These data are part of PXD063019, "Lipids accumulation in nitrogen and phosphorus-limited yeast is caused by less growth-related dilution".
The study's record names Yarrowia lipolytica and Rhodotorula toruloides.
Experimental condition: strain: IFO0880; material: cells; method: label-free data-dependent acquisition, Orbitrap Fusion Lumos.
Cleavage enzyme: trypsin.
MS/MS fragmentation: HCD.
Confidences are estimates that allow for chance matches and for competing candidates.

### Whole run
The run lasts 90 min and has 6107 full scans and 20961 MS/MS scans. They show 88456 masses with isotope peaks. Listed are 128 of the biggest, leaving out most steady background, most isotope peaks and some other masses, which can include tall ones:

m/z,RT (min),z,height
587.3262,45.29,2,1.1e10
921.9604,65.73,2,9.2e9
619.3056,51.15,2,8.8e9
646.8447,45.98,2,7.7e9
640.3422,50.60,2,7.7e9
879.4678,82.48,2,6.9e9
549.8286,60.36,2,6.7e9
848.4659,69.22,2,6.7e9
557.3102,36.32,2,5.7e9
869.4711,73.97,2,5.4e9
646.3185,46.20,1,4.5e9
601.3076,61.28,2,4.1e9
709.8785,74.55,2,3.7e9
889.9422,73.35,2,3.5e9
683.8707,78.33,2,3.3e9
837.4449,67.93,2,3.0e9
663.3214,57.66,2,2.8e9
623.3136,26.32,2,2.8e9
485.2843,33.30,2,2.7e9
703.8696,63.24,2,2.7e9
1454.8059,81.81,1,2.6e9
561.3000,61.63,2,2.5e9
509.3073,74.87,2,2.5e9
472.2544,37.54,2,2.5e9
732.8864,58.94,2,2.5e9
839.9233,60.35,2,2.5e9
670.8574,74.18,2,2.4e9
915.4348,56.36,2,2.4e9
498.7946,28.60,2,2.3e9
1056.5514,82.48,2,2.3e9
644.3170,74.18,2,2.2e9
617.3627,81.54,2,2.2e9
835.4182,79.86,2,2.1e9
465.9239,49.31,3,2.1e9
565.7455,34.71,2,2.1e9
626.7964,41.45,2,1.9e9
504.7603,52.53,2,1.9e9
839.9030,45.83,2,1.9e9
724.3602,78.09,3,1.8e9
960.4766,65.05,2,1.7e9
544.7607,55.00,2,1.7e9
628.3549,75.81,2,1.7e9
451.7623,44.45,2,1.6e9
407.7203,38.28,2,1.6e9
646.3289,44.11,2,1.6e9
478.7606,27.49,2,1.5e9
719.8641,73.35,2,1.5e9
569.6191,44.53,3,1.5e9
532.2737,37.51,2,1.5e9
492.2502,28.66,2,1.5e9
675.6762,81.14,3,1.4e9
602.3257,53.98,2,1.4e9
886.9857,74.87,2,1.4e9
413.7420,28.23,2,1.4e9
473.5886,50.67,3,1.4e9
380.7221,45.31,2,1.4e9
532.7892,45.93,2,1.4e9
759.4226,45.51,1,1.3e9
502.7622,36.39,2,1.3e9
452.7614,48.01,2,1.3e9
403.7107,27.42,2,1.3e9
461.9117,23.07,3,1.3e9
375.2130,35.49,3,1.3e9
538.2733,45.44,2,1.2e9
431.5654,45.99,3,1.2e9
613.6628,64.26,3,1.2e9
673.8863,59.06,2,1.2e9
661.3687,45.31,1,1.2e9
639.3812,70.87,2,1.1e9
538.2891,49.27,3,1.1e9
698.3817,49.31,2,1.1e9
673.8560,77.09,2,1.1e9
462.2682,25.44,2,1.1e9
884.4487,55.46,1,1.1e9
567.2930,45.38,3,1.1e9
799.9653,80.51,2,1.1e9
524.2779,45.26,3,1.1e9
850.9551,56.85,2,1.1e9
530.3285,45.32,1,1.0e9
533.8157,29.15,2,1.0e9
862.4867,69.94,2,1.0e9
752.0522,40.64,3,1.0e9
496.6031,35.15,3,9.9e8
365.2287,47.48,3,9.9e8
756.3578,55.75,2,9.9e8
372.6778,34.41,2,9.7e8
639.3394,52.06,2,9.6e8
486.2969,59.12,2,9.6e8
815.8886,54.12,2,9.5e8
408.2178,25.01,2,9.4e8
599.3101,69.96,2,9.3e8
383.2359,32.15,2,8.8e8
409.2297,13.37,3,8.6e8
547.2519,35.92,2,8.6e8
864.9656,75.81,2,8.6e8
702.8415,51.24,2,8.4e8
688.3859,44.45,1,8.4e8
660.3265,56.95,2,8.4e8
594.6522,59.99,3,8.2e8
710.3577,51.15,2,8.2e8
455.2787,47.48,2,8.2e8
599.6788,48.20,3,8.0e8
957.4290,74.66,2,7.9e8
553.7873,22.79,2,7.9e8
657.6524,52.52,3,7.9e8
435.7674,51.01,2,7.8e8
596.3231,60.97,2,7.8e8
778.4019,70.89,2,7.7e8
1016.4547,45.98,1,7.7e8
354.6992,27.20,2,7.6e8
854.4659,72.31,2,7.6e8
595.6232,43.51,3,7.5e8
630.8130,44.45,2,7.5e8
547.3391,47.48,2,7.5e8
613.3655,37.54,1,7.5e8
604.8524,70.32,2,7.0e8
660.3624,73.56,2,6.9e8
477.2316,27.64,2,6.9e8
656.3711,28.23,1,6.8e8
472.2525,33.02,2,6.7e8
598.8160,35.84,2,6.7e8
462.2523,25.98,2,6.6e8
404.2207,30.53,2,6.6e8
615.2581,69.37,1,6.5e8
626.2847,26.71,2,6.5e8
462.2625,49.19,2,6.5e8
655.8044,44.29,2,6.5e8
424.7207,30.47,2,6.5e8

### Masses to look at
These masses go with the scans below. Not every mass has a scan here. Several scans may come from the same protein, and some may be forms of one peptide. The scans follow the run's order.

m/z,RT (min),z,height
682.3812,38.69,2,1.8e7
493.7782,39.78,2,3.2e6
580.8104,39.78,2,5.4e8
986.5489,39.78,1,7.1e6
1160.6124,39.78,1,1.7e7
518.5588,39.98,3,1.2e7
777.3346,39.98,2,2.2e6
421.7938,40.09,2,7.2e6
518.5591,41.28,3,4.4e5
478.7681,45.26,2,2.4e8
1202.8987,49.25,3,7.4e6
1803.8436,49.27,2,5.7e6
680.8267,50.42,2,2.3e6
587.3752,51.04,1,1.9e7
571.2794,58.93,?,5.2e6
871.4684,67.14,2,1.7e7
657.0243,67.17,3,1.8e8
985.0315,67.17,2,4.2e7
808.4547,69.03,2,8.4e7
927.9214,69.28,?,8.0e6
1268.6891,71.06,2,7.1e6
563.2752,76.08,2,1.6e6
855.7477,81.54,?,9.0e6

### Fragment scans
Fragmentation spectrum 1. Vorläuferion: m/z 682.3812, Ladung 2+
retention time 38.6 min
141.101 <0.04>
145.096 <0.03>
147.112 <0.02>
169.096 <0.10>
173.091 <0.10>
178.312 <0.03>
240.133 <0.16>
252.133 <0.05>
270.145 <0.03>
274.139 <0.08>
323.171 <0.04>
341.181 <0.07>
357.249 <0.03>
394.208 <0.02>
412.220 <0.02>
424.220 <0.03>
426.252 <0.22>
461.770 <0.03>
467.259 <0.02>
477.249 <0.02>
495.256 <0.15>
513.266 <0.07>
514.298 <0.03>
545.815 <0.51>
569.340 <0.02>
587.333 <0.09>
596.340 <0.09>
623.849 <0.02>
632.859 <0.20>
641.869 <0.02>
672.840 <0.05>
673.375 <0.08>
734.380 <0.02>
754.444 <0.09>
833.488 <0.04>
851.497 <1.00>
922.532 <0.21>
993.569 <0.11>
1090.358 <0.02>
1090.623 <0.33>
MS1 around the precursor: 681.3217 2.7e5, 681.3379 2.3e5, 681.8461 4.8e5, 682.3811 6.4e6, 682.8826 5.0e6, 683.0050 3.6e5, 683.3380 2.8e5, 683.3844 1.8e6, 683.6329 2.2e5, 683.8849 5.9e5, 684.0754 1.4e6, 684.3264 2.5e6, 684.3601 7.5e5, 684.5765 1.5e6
Assignment: TATPAAPPAQTPLK
Estimated probability: 99%
From: BY PROTMAP: gi|472585147|gb|EMS22713.1| protein of gelsolin famlily [Rhodosporidium toruloides NP11] gi|647400088|emb|CDR45193.1| RHTO0S10e06546g1_1 [Rhodosporidium toruloides] (FGENESH: predicted gene_6.133, A0A0K3CFR5)
Explained peaks:
851.497  y8
545.815  y11(2+)
1090.623  y11
426.252  y8(2+)
922.532  y9
240.133  PAA internal
495.256  b6-18
993.569  y10
173.091  b2
169.096  PA internal
754.444  y7
587.333  y12-18(2+)
596.340  y12(2+)
673.375  precursor-18(2+)
274.139  b3
513.266  b6
341.181  ATPA internal
252.133  ATP-18 internal
141.101  PA-28 internal
833.488  y8-18
357.249  y3
424.220  b5-18
145.096  a2
270.145  ATP internal
461.770  y9(2+)
394.208  PPAQ internal
147.112  y1

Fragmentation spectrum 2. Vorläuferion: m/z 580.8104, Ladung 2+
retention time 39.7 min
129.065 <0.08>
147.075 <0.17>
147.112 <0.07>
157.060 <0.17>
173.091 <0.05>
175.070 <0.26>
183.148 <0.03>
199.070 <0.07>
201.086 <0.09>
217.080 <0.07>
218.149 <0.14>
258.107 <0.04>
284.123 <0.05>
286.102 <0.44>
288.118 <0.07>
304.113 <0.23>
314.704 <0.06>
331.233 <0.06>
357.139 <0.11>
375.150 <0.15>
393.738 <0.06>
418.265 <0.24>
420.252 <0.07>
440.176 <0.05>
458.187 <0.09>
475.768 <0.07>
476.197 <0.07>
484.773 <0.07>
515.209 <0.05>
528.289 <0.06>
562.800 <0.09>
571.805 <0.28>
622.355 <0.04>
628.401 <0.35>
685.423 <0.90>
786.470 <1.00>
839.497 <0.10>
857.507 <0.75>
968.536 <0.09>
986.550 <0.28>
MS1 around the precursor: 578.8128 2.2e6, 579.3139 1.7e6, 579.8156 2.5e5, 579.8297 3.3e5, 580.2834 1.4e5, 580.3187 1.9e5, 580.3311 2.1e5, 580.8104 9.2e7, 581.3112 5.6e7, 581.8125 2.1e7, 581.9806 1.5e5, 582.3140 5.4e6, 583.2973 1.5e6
Assignment: SSEATGPISIAK
Estimated probability: 99%
From: RNA recognition motif-type RNA-binding protein (AAT19DRAFT_14009, A0A2T0AAF8)
Explained peaks:
786.470  y8
685.423  y7
857.507  y9
286.102  b3-18
628.401  y6
986.550  y10
571.805  precursor-18(2+)
175.070  b2
418.265  y4
304.113  b3
147.075  a2
157.060  b2-18
375.150  b4
218.149  y2
357.139  b4-18
839.497  y9-18
458.187  b5-18
968.536  y10-18
201.086  EA internal
484.773  y10-18(2+)
288.118  SEA internal
147.112  y1
199.070  SE-18 internal
420.252  y9-18(2+)
476.197  b5
217.080  SE internal
331.233  y3
393.738  y8(2+)
528.289  y11-18(2+)
314.704  y6(2+)
173.091  AT internal
515.209  b6-18

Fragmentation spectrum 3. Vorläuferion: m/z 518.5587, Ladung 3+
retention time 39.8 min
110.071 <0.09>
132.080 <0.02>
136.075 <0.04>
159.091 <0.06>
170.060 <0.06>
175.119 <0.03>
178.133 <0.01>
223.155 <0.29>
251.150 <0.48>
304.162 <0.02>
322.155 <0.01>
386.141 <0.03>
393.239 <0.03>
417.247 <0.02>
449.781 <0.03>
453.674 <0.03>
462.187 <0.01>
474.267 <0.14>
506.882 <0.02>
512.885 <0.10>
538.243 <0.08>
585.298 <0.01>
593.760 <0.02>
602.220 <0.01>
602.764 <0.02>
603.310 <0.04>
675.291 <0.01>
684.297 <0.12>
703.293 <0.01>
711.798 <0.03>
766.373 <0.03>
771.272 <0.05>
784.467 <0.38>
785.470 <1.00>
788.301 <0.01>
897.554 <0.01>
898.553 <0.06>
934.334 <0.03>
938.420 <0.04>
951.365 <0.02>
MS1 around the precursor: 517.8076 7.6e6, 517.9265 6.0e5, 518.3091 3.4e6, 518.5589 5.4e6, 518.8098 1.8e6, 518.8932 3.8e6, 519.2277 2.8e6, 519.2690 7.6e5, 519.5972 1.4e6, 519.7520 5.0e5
Assignment: WYEHGDYEGLER
Estimated probability: 99%
From: serine C-palmitoyltransferase (FGENESH: predicted gene_12.208, A0A0K3CNB9)
Explained peaks:
474.267  y4
684.297  y11(2+)
512.885  precursor-17(3+)
110.071  Imm-H
538.243  y9(2+)
159.091  Imm-W
136.075  Imm-Y
603.310  y5
938.420  y8
175.119  y1
766.373  y6
304.162  y2
593.760  y10-18(2+)
602.764  y10(2+)
951.365  b7
417.247  y3
675.291  y11-18(2+)
788.301  b6
322.155  a2
585.298  y5-18

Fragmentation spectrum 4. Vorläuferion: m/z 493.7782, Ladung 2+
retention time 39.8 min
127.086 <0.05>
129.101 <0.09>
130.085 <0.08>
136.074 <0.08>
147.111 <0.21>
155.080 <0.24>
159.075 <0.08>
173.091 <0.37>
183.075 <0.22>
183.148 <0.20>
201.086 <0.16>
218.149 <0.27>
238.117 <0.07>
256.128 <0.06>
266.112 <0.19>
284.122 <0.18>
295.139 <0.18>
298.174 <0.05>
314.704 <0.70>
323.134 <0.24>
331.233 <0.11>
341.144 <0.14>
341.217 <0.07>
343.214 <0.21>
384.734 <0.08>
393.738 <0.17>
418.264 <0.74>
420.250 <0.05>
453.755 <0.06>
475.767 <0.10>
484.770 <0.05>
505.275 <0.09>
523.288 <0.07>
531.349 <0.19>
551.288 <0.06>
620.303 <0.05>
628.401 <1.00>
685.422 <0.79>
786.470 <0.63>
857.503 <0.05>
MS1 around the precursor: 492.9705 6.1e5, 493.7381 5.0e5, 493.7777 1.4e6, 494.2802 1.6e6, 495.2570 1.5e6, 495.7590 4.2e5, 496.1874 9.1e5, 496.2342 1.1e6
Relative to scan 2, the neutral mass is about 174.06 Da lighter. The two peak together, so the shorter may have broken off the longer in the ion source. The peaks in common include that scan's y3, y4, y6, y6(2+), y7, y8, y8(2+) and y9. Moved by the same mass: scan 2's b4 to 201.086 (b2 here).
Assignment: EATGPISIAK
Estimated probability: 99%
From: RNA recognition motif-type RNA-binding protein (AAT19DRAFT_14009, A0A2T0AAF8)
Explained peaks:
628.401  y6
685.422  y7
418.264  y4
314.704  y6(2+)
786.470  y8
173.091  a2
218.149  y2
155.080  GP internal
183.075  b2-18
147.111  y1
343.214  y7(2+)
531.349  y5
284.122  b3-18
393.738  y8(2+)
201.086  b2
341.144  b4-18
331.233  y3
129.101  y1-18
130.085  y1-17
384.734  y8-18(2+)
159.075  TG internal
238.117  TGP-18 internal
256.128  TGP internal
857.503  y9
298.174  PIS internal
420.250  y9-18(2+)
127.086  GP-28 internal
484.770  precursor-18(2+)

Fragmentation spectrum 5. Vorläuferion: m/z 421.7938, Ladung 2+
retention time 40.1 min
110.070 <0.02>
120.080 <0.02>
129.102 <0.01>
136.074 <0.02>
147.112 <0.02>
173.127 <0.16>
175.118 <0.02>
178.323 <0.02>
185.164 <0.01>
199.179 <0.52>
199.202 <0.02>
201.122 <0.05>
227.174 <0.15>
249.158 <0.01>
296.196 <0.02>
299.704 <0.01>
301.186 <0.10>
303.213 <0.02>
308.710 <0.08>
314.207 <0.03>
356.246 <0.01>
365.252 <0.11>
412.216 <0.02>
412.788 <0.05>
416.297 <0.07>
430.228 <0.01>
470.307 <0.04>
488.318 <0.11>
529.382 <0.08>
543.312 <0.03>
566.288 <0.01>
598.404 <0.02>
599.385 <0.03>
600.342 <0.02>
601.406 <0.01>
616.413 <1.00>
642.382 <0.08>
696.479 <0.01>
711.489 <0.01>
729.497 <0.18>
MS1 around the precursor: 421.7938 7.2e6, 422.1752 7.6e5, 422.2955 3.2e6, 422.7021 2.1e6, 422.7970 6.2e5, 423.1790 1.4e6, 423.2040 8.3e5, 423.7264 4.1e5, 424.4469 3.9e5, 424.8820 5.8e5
Assignment: LLSIIRK
Estimated probability: 90%
Next best: LISLLRK (5%)
The I/L forms fit the peaks equally well.
From: Uncharacterized protein (AAT19DRAFT_15970, A0A2T0A5C8)
Explained peaks (first sequence):
616.413  y5
199.179  a2
729.497  y6
173.127  LS-28 internal
227.174  b2
365.252  y6(2+)
308.710  y5(2+)
529.382  y4
416.297  y3
412.788  precursor-18(2+)
201.122  LS internal
470.307  SIIR internal
599.385  y5-17
314.207  b3
598.404  y5-18
303.213  y2
296.196  b3-18
147.112  y1
299.704  y5-18(2+)
129.102  y1-18
711.489  y6-18
696.479  b6
356.246  y6-18(2+)

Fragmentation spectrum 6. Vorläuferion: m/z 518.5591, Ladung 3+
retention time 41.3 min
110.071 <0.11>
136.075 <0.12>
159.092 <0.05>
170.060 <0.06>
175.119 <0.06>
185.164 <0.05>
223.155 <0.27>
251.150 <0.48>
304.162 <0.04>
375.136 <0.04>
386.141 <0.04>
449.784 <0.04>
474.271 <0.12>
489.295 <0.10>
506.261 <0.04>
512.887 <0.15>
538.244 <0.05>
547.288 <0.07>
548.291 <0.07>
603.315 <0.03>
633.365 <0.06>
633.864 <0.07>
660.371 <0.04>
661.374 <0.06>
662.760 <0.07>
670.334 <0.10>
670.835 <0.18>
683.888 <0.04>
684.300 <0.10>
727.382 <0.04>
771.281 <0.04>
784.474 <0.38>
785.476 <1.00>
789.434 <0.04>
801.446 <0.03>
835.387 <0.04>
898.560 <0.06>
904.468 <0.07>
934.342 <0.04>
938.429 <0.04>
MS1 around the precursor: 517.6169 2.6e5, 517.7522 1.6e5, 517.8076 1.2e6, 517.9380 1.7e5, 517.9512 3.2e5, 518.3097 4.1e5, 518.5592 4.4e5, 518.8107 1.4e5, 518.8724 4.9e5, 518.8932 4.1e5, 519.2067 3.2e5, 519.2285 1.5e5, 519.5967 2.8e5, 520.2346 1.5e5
The same precursor as scan 3, but 2 min later. Shared peaks include that scan's y1, y2, y4, y5, y8, y9(2+) and y11(2+).
Assignment: WYEHGDYEGLER
Estimated probability: 99%
From: serine C-palmitoyltransferase (FGENESH: predicted gene_12.208, A0A0K3CNB9)
Explained peaks:
512.887  precursor-17(3+)
474.271  y4
136.075  Imm-Y
110.071  Imm-H
684.300  y11(2+)
175.119  y1
159.092  Imm-W
538.244  y9(2+)
938.429  y8
304.162  y2
603.315  y5

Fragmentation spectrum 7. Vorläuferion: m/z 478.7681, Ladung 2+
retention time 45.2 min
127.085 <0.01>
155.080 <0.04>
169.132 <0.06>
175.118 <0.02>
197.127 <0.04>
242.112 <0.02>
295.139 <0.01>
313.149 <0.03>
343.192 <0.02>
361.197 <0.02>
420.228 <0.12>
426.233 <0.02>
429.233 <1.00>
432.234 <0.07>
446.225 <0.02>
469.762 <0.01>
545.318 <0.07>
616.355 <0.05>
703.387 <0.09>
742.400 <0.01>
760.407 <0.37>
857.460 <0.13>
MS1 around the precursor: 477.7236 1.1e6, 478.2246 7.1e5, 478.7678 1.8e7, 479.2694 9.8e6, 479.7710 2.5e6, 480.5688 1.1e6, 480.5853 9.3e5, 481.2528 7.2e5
Assignment: VPGSAIAWR
Estimated probability: 99%
From: serine C-palmitoyltransferase (FGENESH: predicted gene_12.208, A0A0K3CNB9)
Explained peaks:
429.233  y8(2+)
760.407  y7
857.460  y8
420.228  y8-18(2+)
703.387  y6
432.234  y3
545.318  y4
169.132  a2
616.355  y5
155.080  PG internal
197.127  b2
313.149  PGSA internal
242.112  PGS internal
175.118  y1
426.233  PGSAI internal
361.197  y2
343.192  y6-18(2+)
469.762  precursor-18(2+)
127.085  PG-28 internal
742.400  y7-18

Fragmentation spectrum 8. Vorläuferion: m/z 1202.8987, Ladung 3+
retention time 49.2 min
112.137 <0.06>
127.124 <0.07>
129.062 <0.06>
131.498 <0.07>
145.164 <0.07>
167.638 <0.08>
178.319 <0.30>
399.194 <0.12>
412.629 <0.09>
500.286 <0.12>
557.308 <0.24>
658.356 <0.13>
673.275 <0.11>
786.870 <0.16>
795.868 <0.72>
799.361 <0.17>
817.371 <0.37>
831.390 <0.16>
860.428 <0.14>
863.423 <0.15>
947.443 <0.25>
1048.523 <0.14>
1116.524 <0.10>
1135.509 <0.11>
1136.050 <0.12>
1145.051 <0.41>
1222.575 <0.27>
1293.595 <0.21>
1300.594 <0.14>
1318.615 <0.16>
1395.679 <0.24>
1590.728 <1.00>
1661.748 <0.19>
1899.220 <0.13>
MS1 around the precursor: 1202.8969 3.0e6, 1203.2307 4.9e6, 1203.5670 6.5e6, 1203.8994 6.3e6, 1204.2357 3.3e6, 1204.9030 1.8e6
Assignment: SAQSSLDQPTTTTPQSITTAPAEASSTSSDTGPAGQK
Estimated probability: 90%
From: BY PROTMAP: gi|472585147|gb|EMS22713.1| protein of gelsolin famlily [Rhodosporidium toruloides NP11] gi|647400088|emb|CDR45193.1| RHTO0S10e06546g1_1 [Rhodosporidium toruloides] (FGENESH: predicted gene_6.133, A0A0K3CFR5)
Explained peaks:
1590.728  y17
795.868  y17(2+)
1145.051  y24(2+)
817.371  b8
1222.575  y13
947.443  y10
1395.679  y29(2+)
557.308  y6
1293.595  y14
1661.748  y18
799.361  b8-18
786.870  y17-18(2+)
831.390  y18(2+)
1318.615  b13
1300.594  b13-18
658.356  y7
500.286  y5
1136.050  y24-18(2+)
1135.509  y12
1116.524  b11

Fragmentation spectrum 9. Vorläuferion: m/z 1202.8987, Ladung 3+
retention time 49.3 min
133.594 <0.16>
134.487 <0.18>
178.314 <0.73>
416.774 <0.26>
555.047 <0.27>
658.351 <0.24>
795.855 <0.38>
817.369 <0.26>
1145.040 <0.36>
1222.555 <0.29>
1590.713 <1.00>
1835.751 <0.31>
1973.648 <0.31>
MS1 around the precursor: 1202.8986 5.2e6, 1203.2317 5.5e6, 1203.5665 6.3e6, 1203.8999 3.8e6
The same precursor as scan 8 and at about the same time. Shared peaks include scan 8's b8, y7, y13, y17, y17(2+) and y24(2+).
Assignment: SAQSSLDQPTTTTPQSITTAPAEASSTSSDTGPAGQK
Estimated probability: 60%
From: BY PROTMAP: gi|472585147|gb|EMS22713.1| protein of gelsolin famlily [Rhodosporidium toruloides NP11] gi|647400088|emb|CDR45193.1| RHTO0S10e06546g1_1 [Rhodosporidium toruloides] (FGENESH: predicted gene_6.133, A0A0K3CFR5), if the peptide is right
Explained peaks:
1590.713  y17
795.855  y17(2+)
1145.040  y24(2+)
1222.555  y13
817.369  b8
658.351  y7

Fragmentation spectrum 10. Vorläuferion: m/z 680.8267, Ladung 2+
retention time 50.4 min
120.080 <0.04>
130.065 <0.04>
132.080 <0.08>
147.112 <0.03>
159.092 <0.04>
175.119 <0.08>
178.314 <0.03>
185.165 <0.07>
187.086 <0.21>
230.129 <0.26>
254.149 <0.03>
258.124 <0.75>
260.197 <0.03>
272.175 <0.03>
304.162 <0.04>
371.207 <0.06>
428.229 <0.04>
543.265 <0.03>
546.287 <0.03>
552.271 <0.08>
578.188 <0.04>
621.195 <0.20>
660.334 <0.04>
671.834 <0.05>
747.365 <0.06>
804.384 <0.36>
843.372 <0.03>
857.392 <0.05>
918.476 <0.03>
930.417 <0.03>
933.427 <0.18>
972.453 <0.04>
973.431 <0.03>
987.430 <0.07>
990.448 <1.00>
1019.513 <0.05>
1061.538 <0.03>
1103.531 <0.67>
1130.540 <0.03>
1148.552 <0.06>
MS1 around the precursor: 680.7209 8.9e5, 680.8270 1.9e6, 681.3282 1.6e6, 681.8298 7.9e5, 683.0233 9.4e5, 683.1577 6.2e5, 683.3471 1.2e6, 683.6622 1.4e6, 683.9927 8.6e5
Assignment: AWLGEGSNELER
Estimated probability: 99%
From: BY PROTMAP: gi|472585147|gb|EMS22713.1| protein of gelsolin famlily [Rhodosporidium toruloides NP11] gi|647400088|emb|CDR45193.1| RHTO0S10e06546g1_1 [Rhodosporidium toruloides] (FGENESH: predicted gene_6.133, A0A0K3CFR5)
Explained peaks:
990.448  y9
258.124  b2
1103.531  y10
804.384  y7
230.129  a2
933.427  y8
552.271  y10(2+)
175.119  y1
747.365  y6
371.207  b3
304.162  y2
428.229  b4
159.092  Imm-W
660.334  y5
546.287  y4
973.431  y9-17
543.265  y10-18(2+)

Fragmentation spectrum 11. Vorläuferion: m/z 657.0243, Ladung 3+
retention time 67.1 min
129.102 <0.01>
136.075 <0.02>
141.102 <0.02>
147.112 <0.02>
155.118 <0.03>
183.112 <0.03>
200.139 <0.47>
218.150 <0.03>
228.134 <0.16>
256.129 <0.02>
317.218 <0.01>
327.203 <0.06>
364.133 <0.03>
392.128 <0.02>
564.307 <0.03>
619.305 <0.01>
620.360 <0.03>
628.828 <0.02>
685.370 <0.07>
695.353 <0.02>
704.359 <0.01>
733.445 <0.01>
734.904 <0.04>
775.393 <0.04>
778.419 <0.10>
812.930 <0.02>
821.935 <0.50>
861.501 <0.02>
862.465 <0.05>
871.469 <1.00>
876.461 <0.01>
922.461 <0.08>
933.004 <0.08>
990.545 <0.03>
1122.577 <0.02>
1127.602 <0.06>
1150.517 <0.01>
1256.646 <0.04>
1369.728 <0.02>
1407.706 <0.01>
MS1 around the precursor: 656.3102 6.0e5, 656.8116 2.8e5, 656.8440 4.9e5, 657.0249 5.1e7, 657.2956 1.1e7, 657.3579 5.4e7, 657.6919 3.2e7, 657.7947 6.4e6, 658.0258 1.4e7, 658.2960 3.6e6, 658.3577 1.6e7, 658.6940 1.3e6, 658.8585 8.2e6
Assignment: NIVSSVLEHEQITTTVAK
Estimated probability: 99%
From: RNA recognition motif-type RNA-binding protein (AAT19DRAFT_14009, A0A2T0AAF8)
Explained peaks:
871.469  y16(2+)
821.935  y15(2+)
200.139  a2
228.134  b2
778.419  y14(2+)
685.370  y12(2+)
327.203  b3
1127.602  y10
862.465  y16-18(2+)
734.904  y13(2+)
1256.646  y11
564.307  y10(2+)
990.545  y9
218.150  y2
620.360  y6
812.930  y15-18(2+)
1369.728  y12
861.501  y8
628.828  y11(2+)
147.112  y1
733.445  y7
317.218  y3
876.461  b16(2+)
129.102  y1-18

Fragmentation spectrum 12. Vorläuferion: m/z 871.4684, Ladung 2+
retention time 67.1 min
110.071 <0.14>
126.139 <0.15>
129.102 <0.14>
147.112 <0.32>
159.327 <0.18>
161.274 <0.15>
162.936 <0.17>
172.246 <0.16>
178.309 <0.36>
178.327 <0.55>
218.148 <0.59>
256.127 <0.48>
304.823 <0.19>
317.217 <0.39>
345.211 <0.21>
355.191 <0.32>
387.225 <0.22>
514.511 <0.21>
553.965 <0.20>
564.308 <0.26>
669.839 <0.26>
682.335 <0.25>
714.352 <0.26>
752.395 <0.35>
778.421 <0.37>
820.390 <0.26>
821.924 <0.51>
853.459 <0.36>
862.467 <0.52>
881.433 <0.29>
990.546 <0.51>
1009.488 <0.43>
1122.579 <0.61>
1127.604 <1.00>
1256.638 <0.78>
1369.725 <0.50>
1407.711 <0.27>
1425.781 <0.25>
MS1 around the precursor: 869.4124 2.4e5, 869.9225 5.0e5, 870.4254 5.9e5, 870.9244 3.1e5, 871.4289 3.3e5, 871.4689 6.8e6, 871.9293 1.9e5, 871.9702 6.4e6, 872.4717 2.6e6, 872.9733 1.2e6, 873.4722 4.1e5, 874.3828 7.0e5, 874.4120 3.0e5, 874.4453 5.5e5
Against scan 11, the neutral mass is about 227.13 Da lighter. The two peak together, so the shorter may have broken off the longer in the ion source. Shared peaks include that scan's y3, y9, y10, y10(2+), y11, y12, y14(2+) and y15(2+).
Assignment: VSSVLEHEQITTTVAK
Estimated probability: 99%
From: RNA recognition motif-type RNA-binding protein (AAT19DRAFT_14009, A0A2T0AAF8)
Explained peaks:
1127.604  y10
1256.638  y11
1122.579  b10
218.148  y2
862.467  precursor-18(2+)
821.924  y15(2+)
990.546  y9
1369.725  y12
256.127  b3-18
1009.488  b9
317.217  y3
778.421  y14(2+)
752.395  b7
355.191  b4-18
147.112  y1
881.433  b8
1407.711  b13-18
564.308  y10(2+)
387.225  SSVL internal
129.102  y1-18
110.071  Imm-H

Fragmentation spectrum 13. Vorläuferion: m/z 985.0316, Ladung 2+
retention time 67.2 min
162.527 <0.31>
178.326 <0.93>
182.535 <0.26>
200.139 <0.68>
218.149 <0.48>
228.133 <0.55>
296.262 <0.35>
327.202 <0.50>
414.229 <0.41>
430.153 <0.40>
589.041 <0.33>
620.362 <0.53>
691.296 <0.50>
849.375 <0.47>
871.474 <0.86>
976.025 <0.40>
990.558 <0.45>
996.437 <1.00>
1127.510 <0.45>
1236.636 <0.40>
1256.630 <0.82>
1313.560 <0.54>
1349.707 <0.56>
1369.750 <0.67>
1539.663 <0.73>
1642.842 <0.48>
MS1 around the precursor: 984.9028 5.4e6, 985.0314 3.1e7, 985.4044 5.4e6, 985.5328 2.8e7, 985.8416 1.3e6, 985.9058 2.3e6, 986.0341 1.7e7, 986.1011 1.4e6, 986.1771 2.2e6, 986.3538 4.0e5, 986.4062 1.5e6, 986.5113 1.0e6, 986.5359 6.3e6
Same neutral mass as scan 11, at another charge and at about the same time. Recurring here: scan 11's b2, b3, y2, y6, y9, y11, y12 and y16(2+).
Assignment: NIVSSVLEHEQITTTVAK
Estimated probability: 99%
From: RNA recognition motif-type RNA-binding protein (AAT19DRAFT_14009, A0A2T0AAF8)
Explained peaks:
871.474  y16(2+)
1256.630  y11
200.139  a2
1369.750  y12
1349.707  b12
228.133  b2
620.362  y6
327.202  b3
218.149  y2
1642.842  y15
990.558  y9
414.229  b4
1236.636  b11
976.025  precursor-18(2+)

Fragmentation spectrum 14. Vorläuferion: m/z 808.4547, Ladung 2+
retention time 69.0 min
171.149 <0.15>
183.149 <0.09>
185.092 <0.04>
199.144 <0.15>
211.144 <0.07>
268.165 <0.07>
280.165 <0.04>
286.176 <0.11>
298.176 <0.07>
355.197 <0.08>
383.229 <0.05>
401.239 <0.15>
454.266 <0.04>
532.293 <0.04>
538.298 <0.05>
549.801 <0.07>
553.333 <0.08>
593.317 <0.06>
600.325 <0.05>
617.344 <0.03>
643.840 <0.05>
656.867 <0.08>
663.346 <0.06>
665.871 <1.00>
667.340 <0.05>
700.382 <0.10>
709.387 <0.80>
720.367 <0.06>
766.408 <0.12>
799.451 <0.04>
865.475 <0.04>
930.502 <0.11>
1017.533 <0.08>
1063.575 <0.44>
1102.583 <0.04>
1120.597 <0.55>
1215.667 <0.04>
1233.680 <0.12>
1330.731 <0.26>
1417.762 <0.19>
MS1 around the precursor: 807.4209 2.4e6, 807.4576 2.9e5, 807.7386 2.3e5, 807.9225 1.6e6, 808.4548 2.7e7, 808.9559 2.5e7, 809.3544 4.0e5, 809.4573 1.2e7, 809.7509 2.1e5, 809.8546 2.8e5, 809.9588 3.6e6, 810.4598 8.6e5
Assignment: VVSPLGPTVVEHPATL
Estimated probability: 99%
From: RNA recognition motif-type RNA-binding protein (AAT19DRAFT_14009, A0A2T0AAF8)
Explained peaks:
665.871  y13(2+)
709.387  y14(2+)
1120.597  y11
1063.575  y10
1330.731  y13
1417.762  y14
171.149  a2
199.144  b2
401.239  y4
1233.680  y12
766.408  y7
286.176  b3
700.382  y14-18(2+)
183.149  PL-28 internal
656.867  b13(2+)
553.333  b6
355.197  SPLG internal
298.176  SPL internal
268.165  b3-18
211.144  PL internal
663.346  PTVVEH internal
538.298  y5
383.229  b4
667.340  y6
185.092  SP internal
865.475  y8
532.293  y10(2+)
799.451  precursor-18(2+)
280.165  SPL-18 internal
1215.667  b12
1102.583  y11-18
617.344  y12(2+)

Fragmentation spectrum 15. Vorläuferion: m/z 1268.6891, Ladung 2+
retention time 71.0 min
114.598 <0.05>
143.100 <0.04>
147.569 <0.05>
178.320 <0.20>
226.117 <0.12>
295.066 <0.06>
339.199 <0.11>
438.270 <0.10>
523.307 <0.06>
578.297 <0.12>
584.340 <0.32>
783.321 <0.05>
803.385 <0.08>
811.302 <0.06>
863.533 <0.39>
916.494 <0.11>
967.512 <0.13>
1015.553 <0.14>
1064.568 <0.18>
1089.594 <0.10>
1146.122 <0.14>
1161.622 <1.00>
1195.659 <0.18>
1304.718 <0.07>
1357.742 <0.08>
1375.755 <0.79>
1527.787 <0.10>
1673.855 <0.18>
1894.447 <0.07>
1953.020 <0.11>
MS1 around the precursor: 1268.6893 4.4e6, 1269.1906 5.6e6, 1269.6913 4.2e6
Assignment: NKPISPLLPEQSAPPPGQTPQLVGA
Estimated probability: 90%
From: Mitochondrial import inner membrane translocase subunit (AAT19DRAFT_13248, A0A061AW40)
Explained peaks:
1161.622  y12
1375.755  b13
863.533  b8
584.340  y6
1064.568  y11
1195.659  b23(2+)
1673.855  y17
1146.122  b22(2+)
967.512  y10
226.117  b2-17
1953.020  b19
339.199  PQL internal
438.270  PQLV internal
1089.594  b21(2+)
1357.742  b13-18
1304.718  b12

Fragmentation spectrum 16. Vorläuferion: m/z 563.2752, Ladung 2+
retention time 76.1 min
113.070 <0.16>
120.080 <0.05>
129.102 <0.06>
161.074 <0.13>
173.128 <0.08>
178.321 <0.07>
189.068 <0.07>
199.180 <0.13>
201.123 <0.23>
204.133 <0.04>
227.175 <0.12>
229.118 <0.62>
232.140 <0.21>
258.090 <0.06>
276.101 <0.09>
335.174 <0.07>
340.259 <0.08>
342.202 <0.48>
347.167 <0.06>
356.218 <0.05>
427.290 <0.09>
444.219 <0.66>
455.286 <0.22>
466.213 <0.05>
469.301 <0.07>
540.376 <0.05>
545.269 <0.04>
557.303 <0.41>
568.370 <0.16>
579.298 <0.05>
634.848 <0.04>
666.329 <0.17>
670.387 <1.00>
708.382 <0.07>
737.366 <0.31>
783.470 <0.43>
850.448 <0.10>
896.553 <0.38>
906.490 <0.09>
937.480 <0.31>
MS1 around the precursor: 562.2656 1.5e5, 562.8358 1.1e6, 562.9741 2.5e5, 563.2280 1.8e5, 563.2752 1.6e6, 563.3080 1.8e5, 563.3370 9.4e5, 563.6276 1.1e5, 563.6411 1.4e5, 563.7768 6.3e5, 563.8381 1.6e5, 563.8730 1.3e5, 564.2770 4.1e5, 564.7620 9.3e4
Assignment: GMSLASLMMGK
Estimated probability: 99%
From: BY PROTMAP: gi|472585147|gb|EMS22713.1| protein of gelsolin famlily [Rhodosporidium toruloides NP11] gi|647400088|emb|CDR45193.1| RHTO0S10e06546g1_1 [Rhodosporidium toruloides] (FGENESH: predicted gene_6.133, A0A0K3CFR5)
Explained peaks:
737.366  y7
937.480  y9
666.329  y6
161.074  a2
850.448  y8
276.101  b3
189.068  b2
335.174  y3
258.090  b3-18
129.102  y1-18
466.213  y4
579.298  y5
204.133  y2

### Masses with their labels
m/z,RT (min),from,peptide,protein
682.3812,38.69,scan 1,TATPAAPPAQTPLK,BY PROTMAP: gi|472585147|gb|EMS22713.1| protein of gelsolin famlily [Rhodosporidium toruloides NP11] gi|647400088|emb|CDR45193.1| RHTO0S10e06546g1_1 [Rhodosporidium toruloides] (A0A0K3CFR5)
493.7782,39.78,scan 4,EATGPISIAK,RNA recognition motif-type RNA-binding protein (A0A2T0AAF8)
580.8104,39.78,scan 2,SSEATGPISIAK,RNA recognition motif-type RNA-binding protein (A0A2T0AAF8)
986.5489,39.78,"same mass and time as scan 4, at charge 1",EATGPISIAK,RNA recognition motif-type RNA-binding protein (A0A2T0AAF8)
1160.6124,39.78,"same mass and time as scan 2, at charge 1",SSEATGPISIAK,RNA recognition motif-type RNA-binding protein (A0A2T0AAF8)
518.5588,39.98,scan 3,WYEHGDYEGLER,serine C-palmitoyltransferase (A0A0K3CNB9)
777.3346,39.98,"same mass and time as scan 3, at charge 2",WYEHGDYEGLER,serine C-palmitoyltransferase (A0A0K3CNB9)
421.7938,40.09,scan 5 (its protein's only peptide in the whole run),LLSIIRK,Uncharacterized protein (A0A2T0A5C8) (rests on one peptide)
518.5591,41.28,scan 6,WYEHGDYEGLER,serine C-palmitoyltransferase (A0A0K3CNB9)
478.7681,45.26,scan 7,VPGSAIAWR,serine C-palmitoyltransferase (A0A0K3CNB9)
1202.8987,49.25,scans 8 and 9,SAQSSLDQPTTTTPQSITTAPAEASSTSSDTGPAGQK,BY PROTMAP: gi|472585147|gb|EMS22713.1| protein of gelsolin famlily [Rhodosporidium toruloides NP11] gi|647400088|emb|CDR45193.1| RHTO0S10e06546g1_1 [Rhodosporidium toruloides] (A0A0K3CFR5)
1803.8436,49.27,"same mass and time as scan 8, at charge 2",SAQSSLDQPTTTTPQSITTAPAEASSTSSDTGPAGQK,BY PROTMAP: gi|472585147|gb|EMS22713.1| protein of gelsolin famlily [Rhodosporidium toruloides NP11] gi|647400088|emb|CDR45193.1| RHTO0S10e06546g1_1 [Rhodosporidium toruloides] (A0A0K3CFR5)
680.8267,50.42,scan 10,AWLGEGSNELER,BY PROTMAP: gi|472585147|gb|EMS22713.1| protein of gelsolin famlily [Rhodosporidium toruloides NP11] gi|647400088|emb|CDR45193.1| RHTO0S10e06546g1_1 [Rhodosporidium toruloides] (A0A0K3CFR5)
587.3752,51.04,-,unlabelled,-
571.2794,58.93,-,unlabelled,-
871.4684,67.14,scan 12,VSSVLEHEQITTTVAK,RNA recognition motif-type RNA-binding protein (A0A2T0AAF8)
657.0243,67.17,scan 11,NIVSSVLEHEQITTTVAK,RNA recognition motif-type RNA-binding protein (A0A2T0AAF8)
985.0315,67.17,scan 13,NIVSSVLEHEQITTTVAK,RNA recognition motif-type RNA-binding protein (A0A2T0AAF8)
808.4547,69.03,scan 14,VVSPLGPTVVEHPATL,RNA recognition motif-type RNA-binding protein (A0A2T0AAF8)
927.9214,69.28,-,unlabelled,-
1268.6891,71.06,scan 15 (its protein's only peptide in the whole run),NKPISPLLPEQSAPPPGQTPQLVGA,Mitochondrial import inner membrane translocase subunit (A0A061AW40) (rests on one peptide)
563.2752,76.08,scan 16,GMSLASLMMGK,BY PROTMAP: gi|472585147|gb|EMS22713.1| protein of gelsolin famlily [Rhodosporidium toruloides NP11] gi|647400088|emb|CDR45193.1| RHTO0S10e06546g1_1 [Rhodosporidium toruloides] (A0A0K3CFR5)
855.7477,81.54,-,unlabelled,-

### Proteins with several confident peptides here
- Scans 1, 8, 10 and 16: 4 peptides of BY PROTMAP: gi|472585147|gb|EMS22713.1| protein of gelsolin famlily [Rhodosporidium toruloides NP11] gi|647400088|emb|CDR45193.1| RHTO0S10e06546g1_1 [Rhodosporidium toruloides] (FGENESH: predicted gene_6.133, A0A0K3CFR5). These scans cover residues 206-216, 437-473, 680-693 and 882-893 of its 1070 residues. Scan 9 may belong here too.
- Scans 2, 4, 11, 12, 13 and 14: 5 peptides of RNA recognition motif-type RNA-binding protein (AAT19DRAFT_14009, A0A2T0AAF8). These scans cover residues 23-40, 227-242 and 319-330 of its 366 residues.
- Scans 3, 6 and 7: 2 peptides of serine C-palmitoyltransferase (FGENESH: predicted gene_12.208, A0A0K3CNB9). These scans cover residues 48-56 and 274-285 of its 614 residues.